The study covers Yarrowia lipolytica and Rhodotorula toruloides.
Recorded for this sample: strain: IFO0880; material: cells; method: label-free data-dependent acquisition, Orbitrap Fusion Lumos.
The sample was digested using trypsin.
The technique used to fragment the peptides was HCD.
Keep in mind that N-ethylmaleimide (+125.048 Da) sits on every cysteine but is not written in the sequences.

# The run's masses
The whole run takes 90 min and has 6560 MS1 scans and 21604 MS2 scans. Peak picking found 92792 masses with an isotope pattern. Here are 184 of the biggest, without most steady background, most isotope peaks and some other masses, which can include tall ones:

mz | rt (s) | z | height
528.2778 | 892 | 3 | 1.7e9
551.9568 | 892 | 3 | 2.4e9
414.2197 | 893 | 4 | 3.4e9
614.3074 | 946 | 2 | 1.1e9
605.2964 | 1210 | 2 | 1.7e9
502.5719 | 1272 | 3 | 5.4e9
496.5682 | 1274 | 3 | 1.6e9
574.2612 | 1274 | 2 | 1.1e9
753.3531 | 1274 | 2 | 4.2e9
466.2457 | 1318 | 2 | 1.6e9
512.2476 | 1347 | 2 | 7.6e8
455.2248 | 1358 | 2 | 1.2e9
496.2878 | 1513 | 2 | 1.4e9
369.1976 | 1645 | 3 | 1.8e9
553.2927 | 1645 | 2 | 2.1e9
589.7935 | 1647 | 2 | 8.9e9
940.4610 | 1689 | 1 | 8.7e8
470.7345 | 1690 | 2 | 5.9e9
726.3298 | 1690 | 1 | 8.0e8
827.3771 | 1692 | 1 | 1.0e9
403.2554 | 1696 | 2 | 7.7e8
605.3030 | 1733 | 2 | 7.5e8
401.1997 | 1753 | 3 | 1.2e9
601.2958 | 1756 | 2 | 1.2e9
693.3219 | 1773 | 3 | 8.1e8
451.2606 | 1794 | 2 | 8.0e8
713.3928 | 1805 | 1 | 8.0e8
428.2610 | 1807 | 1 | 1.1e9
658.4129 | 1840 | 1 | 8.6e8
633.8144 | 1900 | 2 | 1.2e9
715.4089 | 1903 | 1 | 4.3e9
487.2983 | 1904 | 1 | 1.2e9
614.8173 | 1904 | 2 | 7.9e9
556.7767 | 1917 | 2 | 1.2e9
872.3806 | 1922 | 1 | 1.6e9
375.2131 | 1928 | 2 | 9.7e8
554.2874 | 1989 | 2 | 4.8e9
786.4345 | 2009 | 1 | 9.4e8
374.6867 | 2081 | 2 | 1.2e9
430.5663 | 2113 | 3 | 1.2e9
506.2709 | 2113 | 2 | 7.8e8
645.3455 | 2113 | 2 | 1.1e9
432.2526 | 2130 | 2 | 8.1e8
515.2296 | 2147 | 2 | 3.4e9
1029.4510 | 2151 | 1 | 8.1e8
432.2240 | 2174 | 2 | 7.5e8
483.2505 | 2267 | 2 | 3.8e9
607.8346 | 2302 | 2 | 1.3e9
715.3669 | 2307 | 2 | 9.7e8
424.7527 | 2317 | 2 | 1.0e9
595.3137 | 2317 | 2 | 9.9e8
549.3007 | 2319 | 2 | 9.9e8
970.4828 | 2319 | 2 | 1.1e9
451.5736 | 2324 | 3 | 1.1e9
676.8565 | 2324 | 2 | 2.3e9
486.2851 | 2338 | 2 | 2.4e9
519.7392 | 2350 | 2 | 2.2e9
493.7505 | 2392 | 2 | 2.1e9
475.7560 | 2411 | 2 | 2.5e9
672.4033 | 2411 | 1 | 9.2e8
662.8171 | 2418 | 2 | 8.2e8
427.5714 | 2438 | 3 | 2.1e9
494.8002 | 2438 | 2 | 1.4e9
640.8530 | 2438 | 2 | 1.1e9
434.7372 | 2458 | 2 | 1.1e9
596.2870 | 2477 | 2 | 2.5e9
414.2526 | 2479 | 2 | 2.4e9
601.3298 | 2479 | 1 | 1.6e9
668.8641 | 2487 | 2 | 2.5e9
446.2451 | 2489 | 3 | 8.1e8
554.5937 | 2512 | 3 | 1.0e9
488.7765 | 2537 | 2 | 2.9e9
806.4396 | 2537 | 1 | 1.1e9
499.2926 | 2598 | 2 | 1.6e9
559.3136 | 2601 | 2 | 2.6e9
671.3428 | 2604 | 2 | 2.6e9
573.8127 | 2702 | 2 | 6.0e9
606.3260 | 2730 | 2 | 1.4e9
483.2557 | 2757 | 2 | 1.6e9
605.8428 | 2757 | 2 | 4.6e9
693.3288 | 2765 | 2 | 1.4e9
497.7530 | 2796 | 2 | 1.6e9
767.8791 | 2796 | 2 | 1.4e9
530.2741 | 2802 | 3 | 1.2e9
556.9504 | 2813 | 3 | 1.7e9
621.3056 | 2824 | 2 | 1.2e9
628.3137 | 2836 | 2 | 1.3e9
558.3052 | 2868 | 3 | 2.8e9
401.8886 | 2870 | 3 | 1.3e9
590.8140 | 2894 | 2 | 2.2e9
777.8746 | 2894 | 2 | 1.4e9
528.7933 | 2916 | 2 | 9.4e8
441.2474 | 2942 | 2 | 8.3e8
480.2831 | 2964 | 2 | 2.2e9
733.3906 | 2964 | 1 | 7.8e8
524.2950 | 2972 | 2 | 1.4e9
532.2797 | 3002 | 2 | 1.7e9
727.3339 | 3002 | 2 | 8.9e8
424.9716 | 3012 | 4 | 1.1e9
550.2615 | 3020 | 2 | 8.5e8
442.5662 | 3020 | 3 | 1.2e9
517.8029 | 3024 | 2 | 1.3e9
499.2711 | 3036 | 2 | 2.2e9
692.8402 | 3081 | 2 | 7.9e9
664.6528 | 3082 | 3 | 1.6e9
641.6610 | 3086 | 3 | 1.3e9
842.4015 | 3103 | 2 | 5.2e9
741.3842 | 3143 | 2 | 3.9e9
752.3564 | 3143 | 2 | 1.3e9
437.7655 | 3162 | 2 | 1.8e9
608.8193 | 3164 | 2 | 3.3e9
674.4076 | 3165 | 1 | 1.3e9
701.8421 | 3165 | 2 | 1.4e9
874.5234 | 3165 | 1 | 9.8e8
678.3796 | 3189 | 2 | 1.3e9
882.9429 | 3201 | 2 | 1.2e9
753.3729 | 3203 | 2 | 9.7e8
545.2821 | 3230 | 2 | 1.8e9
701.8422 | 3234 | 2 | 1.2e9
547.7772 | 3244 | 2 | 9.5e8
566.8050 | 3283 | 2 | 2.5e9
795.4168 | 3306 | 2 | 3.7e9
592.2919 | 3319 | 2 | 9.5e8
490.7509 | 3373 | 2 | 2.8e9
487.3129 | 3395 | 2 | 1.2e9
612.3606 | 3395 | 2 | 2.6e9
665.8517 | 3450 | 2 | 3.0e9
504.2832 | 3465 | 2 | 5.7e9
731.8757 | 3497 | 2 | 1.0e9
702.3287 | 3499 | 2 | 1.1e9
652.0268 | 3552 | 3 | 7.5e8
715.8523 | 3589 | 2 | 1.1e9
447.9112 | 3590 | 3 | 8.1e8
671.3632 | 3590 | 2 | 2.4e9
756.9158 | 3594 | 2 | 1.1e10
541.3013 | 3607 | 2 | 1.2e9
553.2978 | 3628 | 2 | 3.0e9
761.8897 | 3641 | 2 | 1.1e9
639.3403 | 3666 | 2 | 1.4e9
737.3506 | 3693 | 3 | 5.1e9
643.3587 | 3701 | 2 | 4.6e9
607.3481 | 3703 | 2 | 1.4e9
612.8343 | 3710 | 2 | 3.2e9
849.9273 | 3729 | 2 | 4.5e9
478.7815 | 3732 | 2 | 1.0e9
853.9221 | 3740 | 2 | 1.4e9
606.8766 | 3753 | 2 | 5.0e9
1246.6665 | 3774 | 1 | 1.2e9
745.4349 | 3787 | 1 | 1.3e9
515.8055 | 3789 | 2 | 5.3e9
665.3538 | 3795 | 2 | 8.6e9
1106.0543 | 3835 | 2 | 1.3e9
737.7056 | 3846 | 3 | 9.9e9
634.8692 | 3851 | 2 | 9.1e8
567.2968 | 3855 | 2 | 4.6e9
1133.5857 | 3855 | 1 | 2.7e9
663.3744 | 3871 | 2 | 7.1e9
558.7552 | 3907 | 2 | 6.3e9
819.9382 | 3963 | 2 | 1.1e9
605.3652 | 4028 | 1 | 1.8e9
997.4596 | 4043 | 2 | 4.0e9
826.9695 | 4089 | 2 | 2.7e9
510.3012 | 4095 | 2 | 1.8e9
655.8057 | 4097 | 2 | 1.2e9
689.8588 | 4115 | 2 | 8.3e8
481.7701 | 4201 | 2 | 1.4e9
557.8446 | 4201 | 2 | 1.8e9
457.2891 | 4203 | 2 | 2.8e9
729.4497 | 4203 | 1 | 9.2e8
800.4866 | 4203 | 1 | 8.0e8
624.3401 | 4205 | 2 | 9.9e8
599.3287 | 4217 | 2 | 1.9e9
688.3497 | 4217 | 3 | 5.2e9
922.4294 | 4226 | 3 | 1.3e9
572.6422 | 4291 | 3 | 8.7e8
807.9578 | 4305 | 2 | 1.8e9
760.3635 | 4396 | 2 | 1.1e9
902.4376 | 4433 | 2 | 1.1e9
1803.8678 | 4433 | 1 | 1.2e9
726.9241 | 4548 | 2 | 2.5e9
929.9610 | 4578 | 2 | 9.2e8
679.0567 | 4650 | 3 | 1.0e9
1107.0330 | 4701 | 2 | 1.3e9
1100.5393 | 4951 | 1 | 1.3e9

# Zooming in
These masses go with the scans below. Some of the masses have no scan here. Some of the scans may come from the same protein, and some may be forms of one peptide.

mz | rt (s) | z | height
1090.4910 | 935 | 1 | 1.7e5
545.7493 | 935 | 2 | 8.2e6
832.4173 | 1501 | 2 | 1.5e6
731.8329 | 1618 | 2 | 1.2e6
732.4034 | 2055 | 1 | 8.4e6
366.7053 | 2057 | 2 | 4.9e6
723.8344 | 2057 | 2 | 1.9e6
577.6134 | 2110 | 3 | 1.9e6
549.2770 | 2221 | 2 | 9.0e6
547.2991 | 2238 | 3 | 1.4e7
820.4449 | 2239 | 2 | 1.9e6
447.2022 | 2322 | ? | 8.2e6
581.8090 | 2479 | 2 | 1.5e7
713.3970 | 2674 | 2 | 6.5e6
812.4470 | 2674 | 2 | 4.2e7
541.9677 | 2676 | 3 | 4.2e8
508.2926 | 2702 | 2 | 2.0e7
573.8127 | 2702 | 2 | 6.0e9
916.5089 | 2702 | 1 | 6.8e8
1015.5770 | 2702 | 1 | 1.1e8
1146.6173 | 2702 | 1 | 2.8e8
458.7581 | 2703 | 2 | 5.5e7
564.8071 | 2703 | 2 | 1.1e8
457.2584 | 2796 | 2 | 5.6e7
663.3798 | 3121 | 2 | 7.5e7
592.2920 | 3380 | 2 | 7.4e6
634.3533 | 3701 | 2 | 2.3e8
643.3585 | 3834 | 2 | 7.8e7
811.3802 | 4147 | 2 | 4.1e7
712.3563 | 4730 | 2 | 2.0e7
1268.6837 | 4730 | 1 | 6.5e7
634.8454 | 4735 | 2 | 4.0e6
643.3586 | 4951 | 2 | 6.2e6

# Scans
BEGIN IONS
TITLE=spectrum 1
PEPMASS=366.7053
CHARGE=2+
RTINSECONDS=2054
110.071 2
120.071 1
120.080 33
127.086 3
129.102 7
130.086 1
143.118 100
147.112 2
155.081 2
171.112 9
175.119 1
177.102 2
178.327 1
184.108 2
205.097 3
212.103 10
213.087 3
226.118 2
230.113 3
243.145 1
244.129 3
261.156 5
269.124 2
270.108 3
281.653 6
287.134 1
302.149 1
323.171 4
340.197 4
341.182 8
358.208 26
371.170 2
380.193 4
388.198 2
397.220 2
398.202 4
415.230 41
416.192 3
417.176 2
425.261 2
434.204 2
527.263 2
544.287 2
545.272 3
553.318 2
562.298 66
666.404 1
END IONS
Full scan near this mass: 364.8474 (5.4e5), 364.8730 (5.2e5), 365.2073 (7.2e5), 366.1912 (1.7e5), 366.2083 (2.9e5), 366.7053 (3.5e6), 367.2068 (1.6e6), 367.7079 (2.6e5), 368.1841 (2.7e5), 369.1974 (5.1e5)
Peak identities: y1 147.11, y2 261.16, y3 358.21, y4 415.23, y5 562.30, y5(2+) 281.65, b2 171.11, y1-H2O 129.10, y1-NH3 130.09, y2-H2O 243.15, y2-NH3 244.13, y3-H2O 340.20, y3-NH3 341.18, y4-H2O 397.22, y4-NH3 398.20, y5-NH3 545.27, a2 143.12, internal GP-CO 127.09, internal GP 155.08, internal FG-CO 177.10, internal PN-CO 184.11, internal FG 205.10, internal PN 212.10, internal GPN 269.12, internal FGP 302.15, internal FGPN 416.19, imm F 120.08
Likeliest peptide: GIFGPNK - 99%
Protein: Plasma membrane ATPase (FGENESH: predicted gene_4.96, A0A0K3C9M6)

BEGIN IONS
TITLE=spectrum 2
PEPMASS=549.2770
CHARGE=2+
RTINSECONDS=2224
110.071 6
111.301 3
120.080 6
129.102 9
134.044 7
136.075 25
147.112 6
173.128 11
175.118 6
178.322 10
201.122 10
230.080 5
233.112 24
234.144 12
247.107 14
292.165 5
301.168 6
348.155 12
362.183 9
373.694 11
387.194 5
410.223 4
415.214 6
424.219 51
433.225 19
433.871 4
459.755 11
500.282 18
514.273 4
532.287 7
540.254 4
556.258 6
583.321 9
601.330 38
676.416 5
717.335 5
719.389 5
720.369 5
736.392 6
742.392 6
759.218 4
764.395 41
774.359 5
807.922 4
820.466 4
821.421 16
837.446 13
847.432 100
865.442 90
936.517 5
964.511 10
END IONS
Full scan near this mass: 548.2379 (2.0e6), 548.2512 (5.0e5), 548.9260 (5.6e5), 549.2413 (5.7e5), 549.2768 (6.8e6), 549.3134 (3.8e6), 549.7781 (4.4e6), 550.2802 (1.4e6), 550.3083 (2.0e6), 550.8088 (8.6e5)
Peak identities: y1 134.04, y2 233.11, b3 387.19, b4 500.28, b5 601.33, b5(2+) 301.17, b6 764.40, b7 865.44, b7(2+) 433.23, b8 964.51, b5-H2O 583.32, b5-H2O(2+) 292.17, b6-H2O(2+) 373.69, b7-H2O 847.43, b7-H2O(2+) 424.22, a7 837.45, a8 936.52, internal TV-CO 173.13, internal TV 201.12, imm Y 136.08
Likeliest peptide: RTEITYTVD - 99%
Protein: Plasma membrane ATPase (FGENESH: predicted gene_4.96, A0A0K3C9M6)

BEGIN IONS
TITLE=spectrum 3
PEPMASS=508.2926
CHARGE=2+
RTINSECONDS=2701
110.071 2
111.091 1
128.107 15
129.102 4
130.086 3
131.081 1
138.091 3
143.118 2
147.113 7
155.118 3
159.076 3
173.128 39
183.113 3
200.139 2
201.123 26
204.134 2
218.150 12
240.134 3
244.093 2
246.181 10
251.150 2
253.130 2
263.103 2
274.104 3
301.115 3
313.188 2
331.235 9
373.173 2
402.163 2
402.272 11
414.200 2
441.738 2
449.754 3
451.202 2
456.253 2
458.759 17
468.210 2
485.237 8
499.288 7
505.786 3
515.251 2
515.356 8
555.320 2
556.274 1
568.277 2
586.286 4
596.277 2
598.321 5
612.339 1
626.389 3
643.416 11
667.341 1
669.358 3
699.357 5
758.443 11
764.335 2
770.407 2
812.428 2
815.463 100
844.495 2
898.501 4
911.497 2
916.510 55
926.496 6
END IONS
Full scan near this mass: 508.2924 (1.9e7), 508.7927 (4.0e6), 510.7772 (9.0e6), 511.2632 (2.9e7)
Peak identities: y1 147.11, y2 218.15, y3 331.24, y4 402.27, y5 515.36, y6 643.42, y7 758.44, y8 815.46, y9 916.51, y9(2+) 458.76, b2 201.12, b4 373.17, y1-H2O 129.10, y1-NH3 130.09, y2-H2O 200.14, y6-NH3 626.39, y9-H2O 898.50, y9-H2O(2+) 449.75, b2-H2O 183.11, b3-H2O 240.13, b7-H2O 667.34, a2 173.13, p-H2O(2+) 499.29, internal TG-CO 131.08, internal TG 159.08, internal DQ 244.09, internal TGD 274.10, internal GDQ 301.12, internal QLA 313.19, internal TGDQ 402.16, internal GDQL 414.20
Likeliest peptide: VTGDQLAIAK - 99%
Protein: Plasma membrane ATPase (FGENESH: predicted gene_4.96, A0A0K3C9M6)

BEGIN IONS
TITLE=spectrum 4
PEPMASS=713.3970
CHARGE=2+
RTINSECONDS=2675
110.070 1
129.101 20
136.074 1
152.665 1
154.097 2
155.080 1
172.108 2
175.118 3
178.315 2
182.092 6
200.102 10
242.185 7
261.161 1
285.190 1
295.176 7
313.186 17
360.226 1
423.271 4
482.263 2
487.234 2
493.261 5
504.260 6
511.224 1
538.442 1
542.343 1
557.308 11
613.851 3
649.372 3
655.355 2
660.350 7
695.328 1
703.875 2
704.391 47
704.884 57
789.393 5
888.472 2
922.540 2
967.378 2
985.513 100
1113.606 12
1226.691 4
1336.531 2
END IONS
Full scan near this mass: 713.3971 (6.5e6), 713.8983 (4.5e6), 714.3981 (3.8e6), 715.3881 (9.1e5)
Peak identities: y1 175.12, y4 504.26, y6 660.35, y7 789.39, y9 985.51, y9(2+) 493.26, y10 1113.61, y10(2+) 557.31, y11 1226.69, y11(2+) 613.85, y12(2+) 649.37, b2 200.10, b3 313.19, b9 922.54, y4-NH3 487.23, b2-H2O 182.09, b3-H2O 295.18, b4-H2O 423.27, a2 172.11, a3 285.19, p-H2O(2+) 704.39, p-NH3(2+) 704.88, internal IK 242.19, internal PVEGV 482.26
Likeliest peptide: QAIKPVEGVPMTR - 99%
Protein: Plasma membrane ATPase (FGENESH: predicted gene_4.96, A0A0K3C9M6)

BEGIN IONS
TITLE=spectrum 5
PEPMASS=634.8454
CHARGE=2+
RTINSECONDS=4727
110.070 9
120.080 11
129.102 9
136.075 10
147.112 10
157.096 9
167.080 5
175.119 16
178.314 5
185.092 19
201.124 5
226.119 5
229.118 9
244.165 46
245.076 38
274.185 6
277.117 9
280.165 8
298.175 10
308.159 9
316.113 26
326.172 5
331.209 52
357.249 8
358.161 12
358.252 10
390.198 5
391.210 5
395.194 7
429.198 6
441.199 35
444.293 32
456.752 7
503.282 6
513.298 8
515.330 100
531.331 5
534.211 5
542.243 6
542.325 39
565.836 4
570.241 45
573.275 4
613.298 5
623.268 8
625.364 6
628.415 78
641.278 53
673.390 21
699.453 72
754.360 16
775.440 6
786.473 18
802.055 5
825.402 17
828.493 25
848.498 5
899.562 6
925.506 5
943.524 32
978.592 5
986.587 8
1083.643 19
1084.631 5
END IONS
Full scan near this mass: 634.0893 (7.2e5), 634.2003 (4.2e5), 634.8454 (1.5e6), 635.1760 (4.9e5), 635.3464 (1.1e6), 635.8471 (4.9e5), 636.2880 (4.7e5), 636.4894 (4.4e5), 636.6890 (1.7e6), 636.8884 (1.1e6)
Peak identities: y1 175.12, y2 274.19, y3 331.21, y4 444.29, y5 515.33, y6 628.42, y7 699.45, y8 828.49, y9 943.52, b3 326.17, b4 441.20, b5 570.24, b6 641.28, b7 754.36, b8 825.40, y9-H2O 925.51, b3-H2O 308.16, b6-H2O 623.27, a2 185.09, a3 298.18, a5 542.24, internal GV-CO 129.10, internal GV 157.10, internal ID-CO 201.12, internal ID 229.12, internal DE 245.08, internal DEA 316.11, internal IDE 358.16, internal IDEA 429.20
Likeliest peptide: (pyro)-QTIDEAIALGVR - 99%
Protein: Plasma membrane ATPase (FGENESH: predicted gene_4.96, A0A0K3C9M6)

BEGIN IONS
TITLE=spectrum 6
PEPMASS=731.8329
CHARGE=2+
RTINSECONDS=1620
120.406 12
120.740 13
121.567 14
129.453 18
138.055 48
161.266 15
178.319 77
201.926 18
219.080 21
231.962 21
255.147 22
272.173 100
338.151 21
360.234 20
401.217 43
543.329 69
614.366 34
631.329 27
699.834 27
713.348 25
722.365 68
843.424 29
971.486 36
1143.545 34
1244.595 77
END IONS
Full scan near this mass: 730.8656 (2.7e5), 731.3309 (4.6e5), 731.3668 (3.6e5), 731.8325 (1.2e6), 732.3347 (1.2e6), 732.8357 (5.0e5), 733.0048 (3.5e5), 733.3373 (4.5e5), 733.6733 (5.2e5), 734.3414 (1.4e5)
Peak identities: y5 543.33, y6 614.37, y8 843.42, y10 971.49, y12 1143.55, y13 1244.60, b2 219.08, p-CH4SO(2+) 699.83
Likeliest peptide: AM(ox)TGDGANDAPALSR - 90%
Protein: Plasma membrane ATPase (FGENESH: predicted gene_4.96, A0A0K3C9M6)

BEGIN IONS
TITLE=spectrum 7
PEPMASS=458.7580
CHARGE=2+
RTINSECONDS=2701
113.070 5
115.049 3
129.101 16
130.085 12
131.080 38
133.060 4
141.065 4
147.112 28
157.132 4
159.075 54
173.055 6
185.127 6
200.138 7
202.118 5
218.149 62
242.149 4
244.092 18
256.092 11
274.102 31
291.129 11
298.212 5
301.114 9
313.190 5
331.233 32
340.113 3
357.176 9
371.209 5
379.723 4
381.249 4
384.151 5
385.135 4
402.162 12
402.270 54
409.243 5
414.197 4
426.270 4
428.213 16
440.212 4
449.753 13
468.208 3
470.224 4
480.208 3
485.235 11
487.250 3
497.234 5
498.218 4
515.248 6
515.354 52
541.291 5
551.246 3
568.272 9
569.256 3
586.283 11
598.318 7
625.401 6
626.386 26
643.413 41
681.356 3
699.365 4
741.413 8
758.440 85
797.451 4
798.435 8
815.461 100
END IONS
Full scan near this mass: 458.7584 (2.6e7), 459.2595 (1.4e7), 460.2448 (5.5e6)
Compared with scan 3, this peptide measures about 99.07 Da lighter. The two peak together, so the shorter may have broken off the longer in the ion source. The peaks in common include that scan's y1, y2, y3, y4, y5, y6, y7 and y8. Shifted by that mass: scan 3's b4 to 274.10 (b3 here).
Peak identities: y1 147.11, y2 218.15, y3 331.23, y4 402.27, y5 515.35, y6 643.41, y7 758.44, y7(2+) 379.72, y8 815.46, b2 159.08, b3 274.10, b4 402.16, b5 515.25, b6 586.28, b7 699.37, y1-H2O 129.10, y1-NH3 130.09, y2-H2O 200.14, y6-NH3 626.39, y7-NH3 741.41, y7-NH3(2+) 371.21, y8-H2O 797.45, y8-NH3 798.44, b2-H2O 141.07, b3-H2O 256.09, b4-H2O 384.15, b4-NH3 385.14, b5-H2O 497.23, b5-NH3 498.22, b6-H2O 568.27, b6-NH3 569.26, b7-H2O 681.36, a2 131.08, a5 487.25, p-H2O(2+) 449.75, internal LA-CO 157.13, internal GD 173.06, internal LA 185.13, internal QL 242.15, internal DQ 244.09, internal LAI 298.21, internal GDQ 301.11, internal DQL 357.18, internal GDQL 414.20, internal QLAI 426.27, internal DQLA 428.21
Likeliest peptide: TGDQLAIAK - 99%
Protein: Plasma membrane ATPase (FGENESH: predicted gene_4.96, A0A0K3C9M6)

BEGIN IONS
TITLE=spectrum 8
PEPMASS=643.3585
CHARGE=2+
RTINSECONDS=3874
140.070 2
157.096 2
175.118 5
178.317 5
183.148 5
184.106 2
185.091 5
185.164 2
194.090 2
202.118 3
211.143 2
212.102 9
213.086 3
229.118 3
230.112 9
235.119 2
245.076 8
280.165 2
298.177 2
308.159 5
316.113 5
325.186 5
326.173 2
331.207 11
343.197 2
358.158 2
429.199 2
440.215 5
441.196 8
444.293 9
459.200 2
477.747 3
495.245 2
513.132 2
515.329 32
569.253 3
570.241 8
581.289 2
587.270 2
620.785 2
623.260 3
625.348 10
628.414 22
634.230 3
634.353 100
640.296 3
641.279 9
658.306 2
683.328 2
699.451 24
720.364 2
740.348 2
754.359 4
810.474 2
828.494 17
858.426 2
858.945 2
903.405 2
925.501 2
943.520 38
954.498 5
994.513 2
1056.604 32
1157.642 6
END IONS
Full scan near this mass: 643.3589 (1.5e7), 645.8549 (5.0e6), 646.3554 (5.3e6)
Against scan 5, the neutral mass is about 17.03 Da heavier. Shared peaks include that scan's y1, y3, y4, y5, y6, y7, y8 and y9. Shifted by that mass: that scan's b3 to 343.20, b5 to 587.27, b6 to 658.31.
Peak identities: y1 175.12, y3 331.21, y4 444.29, y5 515.33, y6 628.41, y7 699.45, y8 828.49, y9 943.52, y10 1056.60, y11 1157.64, b2 230.11, b3 343.20, b5 587.27, b6 658.31, y9-H2O 925.50, b2-H2O 212.10, b2-NH3 213.09, b3-H2O 325.19, b3-NH3 326.17, b4-H2O 440.22, b4-NH3 441.20, b5-H2O 569.25, b5-NH3 570.24, b6-H2O 640.30, b6-NH3 641.28, b7-NH3 754.36, b10-H2O 994.51, a2 202.12, p-H2O(2+) 634.35, internal GV 157.10, internal ID 229.12, internal DE 245.08, internal DEA 316.11, internal IDE 358.16, internal IDEA 429.20
Likeliest peptide: QTIDEAIALGVR - 99%
Protein: Plasma membrane ATPase (FGENESH: predicted gene_4.96, A0A0K3C9M6)

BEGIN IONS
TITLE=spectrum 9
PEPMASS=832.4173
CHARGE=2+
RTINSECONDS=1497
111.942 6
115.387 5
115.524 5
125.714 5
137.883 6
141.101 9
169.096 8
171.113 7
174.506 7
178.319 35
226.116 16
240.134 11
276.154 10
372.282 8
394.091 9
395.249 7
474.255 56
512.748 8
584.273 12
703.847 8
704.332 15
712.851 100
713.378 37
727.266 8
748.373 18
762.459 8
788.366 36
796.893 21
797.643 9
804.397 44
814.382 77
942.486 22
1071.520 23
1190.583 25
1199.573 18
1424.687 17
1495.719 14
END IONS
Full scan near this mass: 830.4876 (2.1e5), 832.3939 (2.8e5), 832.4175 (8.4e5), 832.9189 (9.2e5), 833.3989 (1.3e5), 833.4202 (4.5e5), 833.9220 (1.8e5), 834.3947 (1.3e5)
Peak identities: y2 276.15, y4 474.26, y7 713.38, y10 942.49, y11 1071.52, y12 1199.57, y14 1424.69, y14(2+) 712.85, y15 1495.72, y15(2+) 748.37, y16(2+) 796.89, b2 169.10, b3 240.13, b13 1190.58, y14-H2O(2+) 703.85, y16-NH3(2+) 788.37, b7-H2O 704.33, a2 141.10, internal PQ 226.12
Likeliest peptide: APAPQQEGTAPAAPTEK - 99%
Protein: Plasma membrane ATPase (FGENESH: predicted gene_4.96, A0A0K3C9M6)

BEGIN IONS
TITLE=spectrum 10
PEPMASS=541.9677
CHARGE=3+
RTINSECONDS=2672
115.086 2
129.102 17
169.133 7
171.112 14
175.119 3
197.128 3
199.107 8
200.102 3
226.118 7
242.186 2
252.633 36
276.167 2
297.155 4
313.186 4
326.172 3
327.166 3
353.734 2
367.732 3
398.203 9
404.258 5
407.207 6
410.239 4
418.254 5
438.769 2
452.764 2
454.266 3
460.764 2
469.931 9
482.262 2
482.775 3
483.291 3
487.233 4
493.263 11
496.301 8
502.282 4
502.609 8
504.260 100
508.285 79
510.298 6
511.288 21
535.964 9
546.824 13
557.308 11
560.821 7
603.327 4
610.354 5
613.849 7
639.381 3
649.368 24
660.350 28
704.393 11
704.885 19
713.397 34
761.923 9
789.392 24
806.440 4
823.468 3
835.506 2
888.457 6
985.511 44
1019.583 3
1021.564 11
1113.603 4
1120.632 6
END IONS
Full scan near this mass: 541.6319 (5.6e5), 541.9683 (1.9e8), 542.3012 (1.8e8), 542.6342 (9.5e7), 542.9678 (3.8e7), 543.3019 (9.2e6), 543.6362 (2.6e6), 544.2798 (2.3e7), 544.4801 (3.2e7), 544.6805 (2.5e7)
Against scan 4, this peptide measures about 198.10 Da heavier. Shared peaks include that scan's y6, y7, y9, y9(2+), y10, y10(2+), y11(2+) and y12(2+). Shifted by that mass: that scan's b2 to 398.20 (b4 here), b3 to 511.29 (b5 here), b9 to 1120.63 (b11 here).
Peak identities: y1 175.12, y2 276.17, y3 407.21, y4 504.26, y4(2+) 252.63, y5 603.33, y6 660.35, y7 789.39, y8 888.46, y9 985.51, y9(2+) 493.26, y10 1113.60, y10(2+) 557.31, y11(2+) 613.85, y12(2+) 649.37, y13(2+) 713.40, y14(2+) 761.92, y14(3+) 508.29, b2 199.11, b3 327.17, b4 398.20, b5 511.29, b6 639.38, b8 835.51, b8(2+) 418.25, b9(2+) 482.78, b10 1021.56, b11 1120.63, b11(2+) 560.82, y4-NH3 487.23, y13-H2O(2+) 704.39, y13-NH3(2+) 704.89, b10-H2O(2+) 502.28, a2 171.11, a5 483.29, p-H2O(3+) 535.96, internal PV-CO 169.13, internal PV 197.13, internal QA 200.10, internal PQ 226.12, internal IK 242.19, internal PQA 297.16, internal QAI 313.19, internal PVE 326.17, internal PQAI 410.24, internal KPVE 454.27, internal PVEGV 482.26
Likeliest peptide: TPQAIKPVEGVPMTR - 99%
Protein: Plasma membrane ATPase (FGENESH: predicted gene_4.96, A0A0K3C9M6)

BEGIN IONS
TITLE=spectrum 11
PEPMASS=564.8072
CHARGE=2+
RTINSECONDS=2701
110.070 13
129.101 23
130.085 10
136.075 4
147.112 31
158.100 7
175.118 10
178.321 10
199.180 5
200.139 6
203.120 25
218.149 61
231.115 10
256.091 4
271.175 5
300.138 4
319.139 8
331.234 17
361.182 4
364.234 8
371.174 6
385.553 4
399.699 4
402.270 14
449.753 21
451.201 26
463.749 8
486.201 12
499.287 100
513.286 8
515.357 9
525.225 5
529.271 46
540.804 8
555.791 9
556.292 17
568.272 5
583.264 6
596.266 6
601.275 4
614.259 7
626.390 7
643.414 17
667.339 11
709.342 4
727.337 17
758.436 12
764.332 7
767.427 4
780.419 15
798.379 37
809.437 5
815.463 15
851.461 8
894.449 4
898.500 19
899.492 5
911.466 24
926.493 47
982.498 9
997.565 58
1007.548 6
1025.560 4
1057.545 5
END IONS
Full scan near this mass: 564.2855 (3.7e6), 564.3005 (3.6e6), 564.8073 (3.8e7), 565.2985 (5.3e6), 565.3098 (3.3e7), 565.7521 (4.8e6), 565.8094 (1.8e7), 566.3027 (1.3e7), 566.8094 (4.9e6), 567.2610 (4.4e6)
Compared with scan 3, this peptide measures about 113.03 Da heavier. The two peak together, so the shorter may have broken off the longer in the ion source. Recurring here: that scan's y1, y2, y3, y4, y5, y6, y7 and y8. Moved by the same mass: that scan's b4 to 486.20 (b5 here).
Peak identities: y1 147.11, y2 218.15, y3 331.23, y4 402.27, y5 515.36, y6 643.41, y7 758.44, y8 815.46, y9 898.50, y9(2+) 449.75, y10 997.57, y10(2+) 499.29, b2 231.12, b4 371.17, b5 486.20, b6 614.26, b7 727.34, b8 798.38, b9 911.47, b10 982.50, y1-H2O 129.10, y1-NH3 130.09, y2-H2O 200.14, y6-NH3 626.39, b7-H2O 709.34, b9-NH3 894.45, a2 203.12, p-NH3(2+) 556.29, internal T(-h2o)GD 256.09
Likeliest peptide: MVT(-h2o)GDQLAIAK - 90%
Protein: Plasma membrane ATPase (FGENESH: predicted gene_4.96, A0A0K3C9M6)

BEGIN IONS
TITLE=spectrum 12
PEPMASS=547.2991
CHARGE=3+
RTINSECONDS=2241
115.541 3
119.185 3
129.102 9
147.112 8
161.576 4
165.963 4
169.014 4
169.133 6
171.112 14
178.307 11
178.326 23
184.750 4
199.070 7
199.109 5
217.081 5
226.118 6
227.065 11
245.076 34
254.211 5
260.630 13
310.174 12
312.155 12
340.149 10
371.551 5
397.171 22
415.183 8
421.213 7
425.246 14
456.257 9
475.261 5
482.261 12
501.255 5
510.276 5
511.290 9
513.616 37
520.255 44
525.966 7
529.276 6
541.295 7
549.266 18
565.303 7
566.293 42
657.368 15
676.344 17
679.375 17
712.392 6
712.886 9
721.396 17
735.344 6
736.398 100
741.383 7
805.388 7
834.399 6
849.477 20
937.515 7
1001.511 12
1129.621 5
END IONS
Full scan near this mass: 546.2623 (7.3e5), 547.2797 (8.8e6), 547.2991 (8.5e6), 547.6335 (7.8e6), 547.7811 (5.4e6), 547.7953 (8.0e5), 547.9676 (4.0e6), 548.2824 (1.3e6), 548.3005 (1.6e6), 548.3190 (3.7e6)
Relative to scan 10, this peptide measures about 15.99 Da heavier. Shared peaks include that scan's b2 and b5. Moved by the same mass, divided by the ion's charge: that scan's y4 to 520.26, y4(2+) to 260.63, y6 to 676.34, y7 to 805.39, y9 to 1001.51.
Peak identities: y4 520.26, y4(2+) 260.63, y6 676.34, y7 805.39, y9 1001.51, y9(2+) 501.26, y10 1129.62, y10(2+) 565.30, y12(2+) 657.37, y13(2+) 721.40, y14(3+) 513.62, b2 199.11, b5 511.29, y4-CH4SO 456.26, y9-CH4SO 937.52, y13-H2O(2+) 712.39, y13-NH3(2+) 712.89, a2 171.11, p-CH4SO(3+) 525.97, p-H2O(3+) 541.30, internal PVEGV 482.26
Likeliest peptide: TPQAIKPVEGVPM(ox)TR - 99%
Protein: Plasma membrane ATPase (FGENESH: predicted gene_4.96, A0A0K3C9M6)

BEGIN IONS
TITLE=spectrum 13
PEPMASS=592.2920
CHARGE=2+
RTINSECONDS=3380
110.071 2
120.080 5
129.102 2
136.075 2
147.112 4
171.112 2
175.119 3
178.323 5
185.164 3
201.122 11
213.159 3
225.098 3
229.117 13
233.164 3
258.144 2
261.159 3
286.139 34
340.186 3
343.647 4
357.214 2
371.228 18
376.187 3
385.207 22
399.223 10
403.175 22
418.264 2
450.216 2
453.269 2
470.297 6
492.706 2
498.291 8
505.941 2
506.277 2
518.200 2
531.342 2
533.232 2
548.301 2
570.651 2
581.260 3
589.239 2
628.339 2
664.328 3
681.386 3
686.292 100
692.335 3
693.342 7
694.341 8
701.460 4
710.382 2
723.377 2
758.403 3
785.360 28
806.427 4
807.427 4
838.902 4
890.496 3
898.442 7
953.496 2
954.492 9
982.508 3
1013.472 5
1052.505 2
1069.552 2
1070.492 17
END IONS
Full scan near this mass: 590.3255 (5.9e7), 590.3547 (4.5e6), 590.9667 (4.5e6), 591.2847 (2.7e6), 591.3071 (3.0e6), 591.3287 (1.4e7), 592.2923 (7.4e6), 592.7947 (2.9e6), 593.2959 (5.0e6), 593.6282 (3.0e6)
Peak identities: y1 175.12, y2 403.18, y3 518.20, y4 589.24, y5 686.29, y5(2+) 343.65, y6 785.36, y7 898.44, y8 1013.47, y9 1070.49, b2 171.11, b3 286.14, b4 399.22, b5 498.29, a3 258.14, a4 371.23, a5 470.30, internal IV-CO 185.16, internal DI-CO 201.12, internal IV 213.16, internal DI 229.12, internal GDIV 385.21
Likeliest peptide: IGDIVPADCR - 99%
Protein: Plasma membrane ATPase (FGENESH: predicted gene_4.96, A0A0K3C9M6)

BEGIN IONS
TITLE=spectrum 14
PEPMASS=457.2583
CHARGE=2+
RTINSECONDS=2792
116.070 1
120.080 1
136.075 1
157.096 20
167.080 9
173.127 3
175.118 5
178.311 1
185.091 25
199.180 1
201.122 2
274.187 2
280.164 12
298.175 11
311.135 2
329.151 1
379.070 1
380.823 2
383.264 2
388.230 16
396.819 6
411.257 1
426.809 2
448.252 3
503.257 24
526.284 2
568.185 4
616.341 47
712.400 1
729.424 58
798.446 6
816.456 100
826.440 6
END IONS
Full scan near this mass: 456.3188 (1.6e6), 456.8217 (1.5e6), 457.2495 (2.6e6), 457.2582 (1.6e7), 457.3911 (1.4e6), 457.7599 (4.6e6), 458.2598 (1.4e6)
Peak identities: y1 175.12, y2 274.19, y3 388.23, y4 503.26, y5 616.34, y6 729.42, y7 816.46, b2 185.09, b3 298.18, b4 411.26, b5 526.28, y6-NH3 712.40, y7-H2O 798.45, b2-H2O 167.08, b3-H2O 280.16, a2 157.10, a4 383.26, p-H2O(2+) 448.25, internal SL-CO 173.13, internal SL 201.12
Likeliest peptide: PSLLDNVR - 99%
Protein: RHTO0S02e08504g1_1 (RHTO0S_02e08504g, A0A061AIH2)

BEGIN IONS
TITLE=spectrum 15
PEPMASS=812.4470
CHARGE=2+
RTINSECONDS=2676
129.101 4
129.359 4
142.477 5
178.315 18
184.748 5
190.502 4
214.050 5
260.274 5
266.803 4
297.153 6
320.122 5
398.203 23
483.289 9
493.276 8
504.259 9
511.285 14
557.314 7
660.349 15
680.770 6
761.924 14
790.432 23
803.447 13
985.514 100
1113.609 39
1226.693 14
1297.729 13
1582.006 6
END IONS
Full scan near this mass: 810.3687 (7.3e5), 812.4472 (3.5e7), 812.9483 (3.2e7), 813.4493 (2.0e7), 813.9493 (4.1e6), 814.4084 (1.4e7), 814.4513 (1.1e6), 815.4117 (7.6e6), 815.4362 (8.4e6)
The same neutral mass as scan 10, in a different charge state and at about the same time. Recurring here: that scan's b4, b5, y4, y6, y9, y10 and y14(2+).
Peak identities: y4 504.26, y6 660.35, y9 985.51, y10 1113.61, y11 1226.69, y12 1297.73, y14(2+) 761.92, b4 398.20, b5 511.29, b5-H2O 493.28, a5 483.29, p-H2O(2+) 803.45, internal PQA 297.15
Likeliest peptide: TPQAIKPVEGVPMTR - 99%
Protein: Plasma membrane ATPase (FGENESH: predicted gene_4.96, A0A0K3C9M6)

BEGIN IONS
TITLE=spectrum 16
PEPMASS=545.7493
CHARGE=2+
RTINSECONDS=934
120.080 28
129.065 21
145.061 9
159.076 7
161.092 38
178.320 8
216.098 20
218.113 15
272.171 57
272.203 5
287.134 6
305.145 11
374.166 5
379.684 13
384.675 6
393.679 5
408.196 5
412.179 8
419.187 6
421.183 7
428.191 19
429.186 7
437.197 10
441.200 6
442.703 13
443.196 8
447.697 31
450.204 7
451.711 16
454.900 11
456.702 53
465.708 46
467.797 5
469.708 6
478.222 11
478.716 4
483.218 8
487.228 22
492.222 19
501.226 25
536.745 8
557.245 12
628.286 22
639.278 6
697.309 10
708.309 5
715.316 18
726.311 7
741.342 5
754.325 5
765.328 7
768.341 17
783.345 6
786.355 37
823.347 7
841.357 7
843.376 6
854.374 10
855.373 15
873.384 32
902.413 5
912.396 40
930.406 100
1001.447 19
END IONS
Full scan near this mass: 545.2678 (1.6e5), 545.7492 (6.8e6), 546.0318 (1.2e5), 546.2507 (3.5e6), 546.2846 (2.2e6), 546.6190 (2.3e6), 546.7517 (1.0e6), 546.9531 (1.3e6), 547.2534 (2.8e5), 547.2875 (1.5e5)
Peak identities: y2 161.09, y3 218.11, y4 305.15, b4 429.19, b5 557.25, b6 628.29, b7 715.32, b8 786.36, b8(2+) 393.68, b9 873.38, b9(2+) 437.20, b10 930.41, b10(2+) 465.71, b11 1001.45, b11(2+) 501.23, y4-H2O 287.13, b7-H2O 697.31, b8-H2O 768.34, b8-H2O(2+) 384.68, b9-H2O 855.37, b9-H2O(2+) 428.19, b10-H2O 912.40, b10-H2O(2+) 456.70, b11-H2O(2+) 492.22, a10 902.41, p-H2O(2+) 536.75, internal GA 129.07, internal GS 145.06, internal AS 159.08, internal ASG 216.10, imm F 120.08
Likeliest peptide: FGSHQASASGAA - 99%
Protein: Plasma membrane ATPase (FGENESH: predicted gene_4.96, A0A0K3C9M6)

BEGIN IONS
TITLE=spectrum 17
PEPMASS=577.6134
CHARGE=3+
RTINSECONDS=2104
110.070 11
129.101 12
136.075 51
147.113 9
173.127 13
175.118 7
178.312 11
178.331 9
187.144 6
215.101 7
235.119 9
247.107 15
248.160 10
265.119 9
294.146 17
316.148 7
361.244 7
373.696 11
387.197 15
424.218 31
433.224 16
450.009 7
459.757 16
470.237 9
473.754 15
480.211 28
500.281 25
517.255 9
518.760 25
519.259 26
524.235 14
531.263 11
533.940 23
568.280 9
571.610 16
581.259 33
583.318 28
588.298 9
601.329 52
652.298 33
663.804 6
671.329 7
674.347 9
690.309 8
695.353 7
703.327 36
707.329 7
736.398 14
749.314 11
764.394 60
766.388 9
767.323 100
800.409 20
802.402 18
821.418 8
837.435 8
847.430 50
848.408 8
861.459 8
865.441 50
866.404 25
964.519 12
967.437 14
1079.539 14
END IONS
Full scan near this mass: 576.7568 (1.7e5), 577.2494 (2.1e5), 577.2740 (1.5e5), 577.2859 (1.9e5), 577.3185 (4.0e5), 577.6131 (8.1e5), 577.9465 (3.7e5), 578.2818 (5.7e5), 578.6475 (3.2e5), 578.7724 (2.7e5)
Against scan 2, the neutral mass is about 633.28 Da heavier. Recurring here: scan 2's b3, b4, b5, b6, b7, b7(2+) and b8. Moved by the same mass: scan 2's y1 to 767.32 (y7 here), y2 to 866.40 (y8 here).
Peak identities: y1 147.11, y2 294.15, y4 480.21, y5 581.26, y6 652.30, y7 767.32, y8 866.40, y9 967.44, b3 387.20, b4 500.28, b5 601.33, b6 764.39, b7 865.44, b7(2+) 433.22, b8 964.52, b9 1079.54, y1-H2O 129.10, y6-CH4SO 588.30, y7-CH4SO 703.33, y7-H2O 749.31, b5-H2O 583.32, b6-H2O(2+) 373.70, b7-H2O 847.43, b7-NH3 848.41, b7-H2O(2+) 424.22, b8-H2O(2+) 473.75, b9-H2O(2+) 531.26, a6 736.40, p-H2O(3+) 571.61, internal VD 215.10, internal TY-H2O 247.11, internal TY 265.12, internal TVD 316.15, imm Y 136.08
Likeliest peptide: RTEITYTVDATGEM(ox)K - 99%
Protein: Plasma membrane ATPase (FGENESH: predicted gene_4.96, A0A0K3C9M6)

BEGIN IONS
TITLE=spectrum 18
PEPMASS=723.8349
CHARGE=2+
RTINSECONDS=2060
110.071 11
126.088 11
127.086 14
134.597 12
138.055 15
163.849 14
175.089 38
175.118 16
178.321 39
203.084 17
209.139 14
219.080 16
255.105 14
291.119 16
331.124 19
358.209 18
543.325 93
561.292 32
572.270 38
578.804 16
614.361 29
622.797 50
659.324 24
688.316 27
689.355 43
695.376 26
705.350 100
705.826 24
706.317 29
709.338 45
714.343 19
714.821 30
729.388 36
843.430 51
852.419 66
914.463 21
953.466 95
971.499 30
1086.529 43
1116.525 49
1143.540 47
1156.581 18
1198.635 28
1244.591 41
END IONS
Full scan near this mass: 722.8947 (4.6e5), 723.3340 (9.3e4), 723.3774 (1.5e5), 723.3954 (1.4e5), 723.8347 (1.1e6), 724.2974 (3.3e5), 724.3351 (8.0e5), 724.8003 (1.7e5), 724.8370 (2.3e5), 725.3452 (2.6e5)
Relative to scan 6, the neutral mass is about 16.00 Da lighter. The peaks in common include that scan's y5, y6, y8, y10, y12 and y13. Shifted by that mass: scan 6's b2 to 203.08.
Peak identities: y1 175.12, y5 543.33, y6 614.36, y7 729.39, y8 843.43, y9 914.46, y10 971.50, y11 1086.53, y12 1143.54, y12(2+) 572.27, y13 1244.59, y13(2+) 622.80, y14(2+) 688.32, b2 203.08, y3-NH3 358.21, y10-H2O 953.47, a2 175.09, p-H2O(2+) 714.82, internal TGDG 331.12
Likeliest peptide: AMTGDGANDAPALSR - 99%
Protein: Plasma membrane ATPase (FGENESH: predicted gene_4.96, A0A0K3C9M6)

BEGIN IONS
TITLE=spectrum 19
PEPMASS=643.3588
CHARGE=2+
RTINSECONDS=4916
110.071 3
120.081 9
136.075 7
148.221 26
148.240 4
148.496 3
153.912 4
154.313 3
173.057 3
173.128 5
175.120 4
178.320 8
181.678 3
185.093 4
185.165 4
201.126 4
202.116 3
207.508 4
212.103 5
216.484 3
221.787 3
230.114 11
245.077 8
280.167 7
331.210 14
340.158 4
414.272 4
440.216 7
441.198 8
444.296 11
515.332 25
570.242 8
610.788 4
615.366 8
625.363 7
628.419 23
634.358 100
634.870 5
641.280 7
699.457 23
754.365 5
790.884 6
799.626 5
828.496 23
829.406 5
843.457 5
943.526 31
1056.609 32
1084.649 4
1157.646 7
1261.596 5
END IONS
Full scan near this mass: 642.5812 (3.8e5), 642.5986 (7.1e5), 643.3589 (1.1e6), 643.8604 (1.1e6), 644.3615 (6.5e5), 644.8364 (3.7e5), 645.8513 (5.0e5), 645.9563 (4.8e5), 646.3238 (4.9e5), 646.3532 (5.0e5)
Same precursor as scan 8, but 17 min later. Shared peaks include that scan's y4, y5, y6, y7, y8, y9, y10 and y11.
Peak identities: y1 175.12, y3 331.21, y4 444.30, y5 515.33, y6 628.42, y7 699.46, y8 828.50, y9 943.53, y10 1056.61, y11 1157.65, b2 230.11, b2-H2O 212.10, b4-H2O 440.22, b4-NH3 441.20, b5-NH3 570.24, b6-NH3 641.28, b7-NH3 754.37, p-H2O(2+) 634.36, internal DE 245.08
Likeliest peptide: QTIDEAIALGVR - 99%
Protein: Plasma membrane ATPase (FGENESH: predicted gene_4.96, A0A0K3C9M6)

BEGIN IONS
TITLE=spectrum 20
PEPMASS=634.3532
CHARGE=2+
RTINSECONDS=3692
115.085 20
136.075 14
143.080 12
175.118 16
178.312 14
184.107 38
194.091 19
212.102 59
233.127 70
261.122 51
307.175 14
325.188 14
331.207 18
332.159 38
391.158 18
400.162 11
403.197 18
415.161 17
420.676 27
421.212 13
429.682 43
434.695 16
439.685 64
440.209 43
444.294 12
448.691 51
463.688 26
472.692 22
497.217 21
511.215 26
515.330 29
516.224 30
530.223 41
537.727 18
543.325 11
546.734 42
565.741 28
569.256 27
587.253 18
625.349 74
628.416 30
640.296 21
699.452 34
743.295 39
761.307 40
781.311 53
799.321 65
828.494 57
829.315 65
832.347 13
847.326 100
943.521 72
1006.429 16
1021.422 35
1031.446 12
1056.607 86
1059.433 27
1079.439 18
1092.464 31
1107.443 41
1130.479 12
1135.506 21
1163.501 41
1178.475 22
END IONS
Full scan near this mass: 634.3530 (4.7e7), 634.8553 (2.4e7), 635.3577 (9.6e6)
Compared with scan 8, the neutral mass is about 18.01 Da lighter. Shared peaks include scan 8's y3, y4, y5, y6, y7, y8, y9 and y10. Shifted by that mass: scan 8's b2 to 212.10, b3 to 325.19, b5 to 569.26, b6 to 640.30.
Peak identities: y1 175.12, y3 331.21, y4 444.29, y5 515.33, y6 628.42, y7 699.45, y8 828.49, y9 943.52, y10 1056.61, b2 212.10, b3 325.19, b4 440.21, b5 569.26, b6 640.30, b2-H2O 194.09, b3-H2O 307.18, a2 184.11, p-H2O(2+) 625.35
Likeliest peptide: QT(-h2o)IDEAIALGVR - 90%
Protein: Plasma membrane ATPase (FGENESH: predicted gene_4.96, A0A0K3C9M6)

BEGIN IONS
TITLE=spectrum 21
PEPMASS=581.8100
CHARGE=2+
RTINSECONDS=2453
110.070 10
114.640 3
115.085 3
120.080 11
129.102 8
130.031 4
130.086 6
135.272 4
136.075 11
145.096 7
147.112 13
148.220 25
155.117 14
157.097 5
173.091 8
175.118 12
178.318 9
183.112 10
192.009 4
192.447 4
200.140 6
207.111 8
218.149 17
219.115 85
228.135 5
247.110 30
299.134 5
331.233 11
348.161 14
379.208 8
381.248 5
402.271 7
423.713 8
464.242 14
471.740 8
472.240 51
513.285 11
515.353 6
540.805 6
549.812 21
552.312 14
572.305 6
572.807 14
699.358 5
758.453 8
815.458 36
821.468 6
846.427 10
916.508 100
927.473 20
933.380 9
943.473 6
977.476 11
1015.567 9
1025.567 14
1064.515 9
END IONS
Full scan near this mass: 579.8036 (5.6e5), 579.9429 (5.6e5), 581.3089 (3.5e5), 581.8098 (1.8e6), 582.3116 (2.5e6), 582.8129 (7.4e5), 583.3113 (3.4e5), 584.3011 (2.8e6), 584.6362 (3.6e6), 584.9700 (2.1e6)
Compared with scan 11, this peptide measures about 34.01 Da heavier. Shared peaks include scan 11's y1, y2, y3, y4, y5 and y8.
Peak identities: y1 147.11, y2 218.15, y3 331.23, y4 402.27, y5 515.35, y8 815.46, y9 916.51, y10 1015.57, b2 247.11, b3 348.16, y1-H2O 129.10, y1-NH3 130.09, y2-H2O 200.14, b2-CH4SO 183.11, a2 219.12, p-CH4SO(2+) 549.81, p-H2O(2+) 572.81
Likeliest peptide: M(ox)VTGDQLAIAK - 99%
Protein: Plasma membrane ATPase (FGENESH: predicted gene_4.96, A0A0K3C9M6)

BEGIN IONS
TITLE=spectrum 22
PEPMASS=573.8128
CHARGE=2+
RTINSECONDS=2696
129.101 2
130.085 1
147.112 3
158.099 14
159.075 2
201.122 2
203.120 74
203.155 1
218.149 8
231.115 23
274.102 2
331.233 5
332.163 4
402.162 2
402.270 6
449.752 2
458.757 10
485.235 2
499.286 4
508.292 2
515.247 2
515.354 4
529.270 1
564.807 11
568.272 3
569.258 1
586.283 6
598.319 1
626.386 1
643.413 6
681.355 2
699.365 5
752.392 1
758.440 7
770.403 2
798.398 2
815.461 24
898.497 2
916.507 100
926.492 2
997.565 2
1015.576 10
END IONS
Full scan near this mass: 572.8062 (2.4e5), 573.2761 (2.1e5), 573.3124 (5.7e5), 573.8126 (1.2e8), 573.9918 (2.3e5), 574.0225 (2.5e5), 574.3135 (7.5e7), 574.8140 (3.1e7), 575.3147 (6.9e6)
Relative to scan 21, the neutral mass is about 15.99 Da lighter. Shared peaks include scan 21's y1, y2, y3, y4, y5, y8, y9 and y10. Shifted by that mass: that scan's b2 to 231.12, b3 to 332.16.
Peak identities: y1 147.11, y2 218.15, y3 331.23, y4 402.27, y5 515.35, y6 643.41, y7 758.44, y8 815.46, y9 916.51, y9(2+) 458.76, y10 1015.58, y10(2+) 508.29, b2 231.12, b3 332.16, y1-H2O 129.10, y1-NH3 130.09, y2-NH3 201.12, y6-NH3 626.39, y9-H2O 898.50, y9-H2O(2+) 449.75, y10-H2O 997.57, y10-H2O(2+) 499.29, a2 203.12, p-H2O(2+) 564.81, internal TG 159.08, internal TGD 274.10, internal TGDQ 402.16
Likeliest peptide: MVTGDQLAIAK - 99%
Protein: Plasma membrane ATPase (FGENESH: predicted gene_4.96, A0A0K3C9M6)

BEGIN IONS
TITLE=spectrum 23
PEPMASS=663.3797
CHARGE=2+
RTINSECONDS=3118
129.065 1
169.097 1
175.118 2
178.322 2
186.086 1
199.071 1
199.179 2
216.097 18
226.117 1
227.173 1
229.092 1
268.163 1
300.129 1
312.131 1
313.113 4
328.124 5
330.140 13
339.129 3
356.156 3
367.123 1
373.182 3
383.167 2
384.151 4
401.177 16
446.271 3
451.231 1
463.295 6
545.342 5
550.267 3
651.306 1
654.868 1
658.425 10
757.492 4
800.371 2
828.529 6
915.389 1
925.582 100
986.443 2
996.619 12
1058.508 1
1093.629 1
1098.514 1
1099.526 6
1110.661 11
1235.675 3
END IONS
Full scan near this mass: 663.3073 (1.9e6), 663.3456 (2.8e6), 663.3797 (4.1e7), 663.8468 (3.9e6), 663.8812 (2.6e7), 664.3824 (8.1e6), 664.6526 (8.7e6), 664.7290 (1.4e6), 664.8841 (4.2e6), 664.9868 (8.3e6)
Peak identities: y1 175.12, y4 446.27, y5 545.34, y6 658.43, y7 757.49, y8 828.53, y9 925.58, y9(2+) 463.30, y10 996.62, y11 1110.66, b2 216.10, b3 330.14, b4 401.18, y11-NH3 1093.63, b2-NH3 199.07, b3-H2O 312.13, b3-NH3 313.11, b4-H2O 383.17, b4-NH3 384.15, b7-NH3 651.31, a4 373.18, p-NH3(2+) 654.87, internal AP 169.10, internal NA 186.09, internal NN 229.09, internal NNA 300.13
Likeliest peptide: TNNAPAVIVTVAR - 99%
Protein: PRP1 splicing factor, N-terminal-domain containing protein (FGENESH: predicted gene_11.152, A0A0K3CMW4)

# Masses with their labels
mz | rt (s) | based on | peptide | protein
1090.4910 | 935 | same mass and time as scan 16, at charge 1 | FGSHQASASGAA | Plasma membrane ATPase (A0A0K3C9M6)
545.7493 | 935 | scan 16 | FGSHQASASGAA | Plasma membrane ATPase (A0A0K3C9M6)
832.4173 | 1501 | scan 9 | APAPQQEGTAPAAPTEK | Plasma membrane ATPase (A0A0K3C9M6)
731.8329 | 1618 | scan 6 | AM(ox)TGDGANDAPALSR | Plasma membrane ATPase (A0A0K3C9M6)
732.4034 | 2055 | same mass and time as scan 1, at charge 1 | GIFGPNK | Plasma membrane ATPase (A0A0K3C9M6)
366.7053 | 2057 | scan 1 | GIFGPNK | Plasma membrane ATPase (A0A0K3C9M6)
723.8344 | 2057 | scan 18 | AMTGDGANDAPALSR | Plasma membrane ATPase (A0A0K3C9M6)
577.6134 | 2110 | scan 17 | RTEITYTVDATGEM(ox)K | Plasma membrane ATPase (A0A0K3C9M6)
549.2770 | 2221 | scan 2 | RTEITYTVD | Plasma membrane ATPase (A0A0K3C9M6)
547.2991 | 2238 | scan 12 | TPQAIKPVEGVPM(ox)TR | Plasma membrane ATPase (A0A0K3C9M6)
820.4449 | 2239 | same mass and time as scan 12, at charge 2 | TPQAIKPVEGVPM(ox)TR | Plasma membrane ATPase (A0A0K3C9M6)
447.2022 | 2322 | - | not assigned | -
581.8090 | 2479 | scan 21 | M(ox)VTGDQLAIAK | Plasma membrane ATPase (A0A0K3C9M6)
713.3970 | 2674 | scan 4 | QAIKPVEGVPMTR | Plasma membrane ATPase (A0A0K3C9M6)
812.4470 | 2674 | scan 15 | TPQAIKPVEGVPMTR | Plasma membrane ATPase (A0A0K3C9M6)
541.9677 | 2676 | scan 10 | TPQAIKPVEGVPMTR | Plasma membrane ATPase (A0A0K3C9M6)
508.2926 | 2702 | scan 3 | VTGDQLAIAK | Plasma membrane ATPase (A0A0K3C9M6)
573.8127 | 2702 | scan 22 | MVTGDQLAIAK | Plasma membrane ATPase (A0A0K3C9M6)
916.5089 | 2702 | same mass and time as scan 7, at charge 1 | TGDQLAIAK | Plasma membrane ATPase (A0A0K3C9M6)
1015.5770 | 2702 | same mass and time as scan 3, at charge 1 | VTGDQLAIAK | Plasma membrane ATPase (A0A0K3C9M6)
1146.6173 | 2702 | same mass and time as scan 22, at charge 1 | MVTGDQLAIAK | Plasma membrane ATPase (A0A0K3C9M6)
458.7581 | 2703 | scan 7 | TGDQLAIAK | Plasma membrane ATPase (A0A0K3C9M6)
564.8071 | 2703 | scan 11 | MVT(-h2o)GDQLAIAK | Plasma membrane ATPase (A0A0K3C9M6)
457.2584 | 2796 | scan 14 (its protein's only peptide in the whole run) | PSLLDNVR | RHTO0S02e08504g1_1 (A0A061AIH2) (rests on one peptide)
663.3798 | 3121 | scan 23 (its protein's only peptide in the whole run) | TNNAPAVIVTVAR | PRP1 splicing factor, N-terminal-domain containing protein (A0A0K3CMW4) (rests on one peptide)
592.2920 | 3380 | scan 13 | IGDIVPADCR | Plasma membrane ATPase (A0A0K3C9M6)
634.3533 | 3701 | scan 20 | QT(-h2o)IDEAIALGVR | Plasma membrane ATPase (A0A0K3C9M6)
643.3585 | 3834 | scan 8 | QTIDEAIALGVR | Plasma membrane ATPase (A0A0K3C9M6)
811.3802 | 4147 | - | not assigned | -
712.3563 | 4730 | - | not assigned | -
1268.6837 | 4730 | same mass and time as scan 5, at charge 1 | (pyro)-QTIDEAIALGVR | Plasma membrane ATPase (A0A0K3C9M6)
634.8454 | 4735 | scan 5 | (pyro)-QTIDEAIALGVR | Plasma membrane ATPase (A0A0K3C9M6)
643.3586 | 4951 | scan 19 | QTIDEAIALGVR | Plasma membrane ATPase (A0A0K3C9M6)

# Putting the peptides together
- Scans 1, 2, 3, 4, 5, 6, 7, 8, 9, 10, 11, 12, 13, 15, 16, 17, 18, 19, 20, 21 and 22: 13 peptides of Plasma membrane ATPase (FGENESH: predicted gene_4.96, A0A0K3C9M6). These scans cover residues 33-49, 118-124, 233-242, 481-495, 573-584, 587-597, 662-676, 934-948 and 987-998 of its 1001 residues.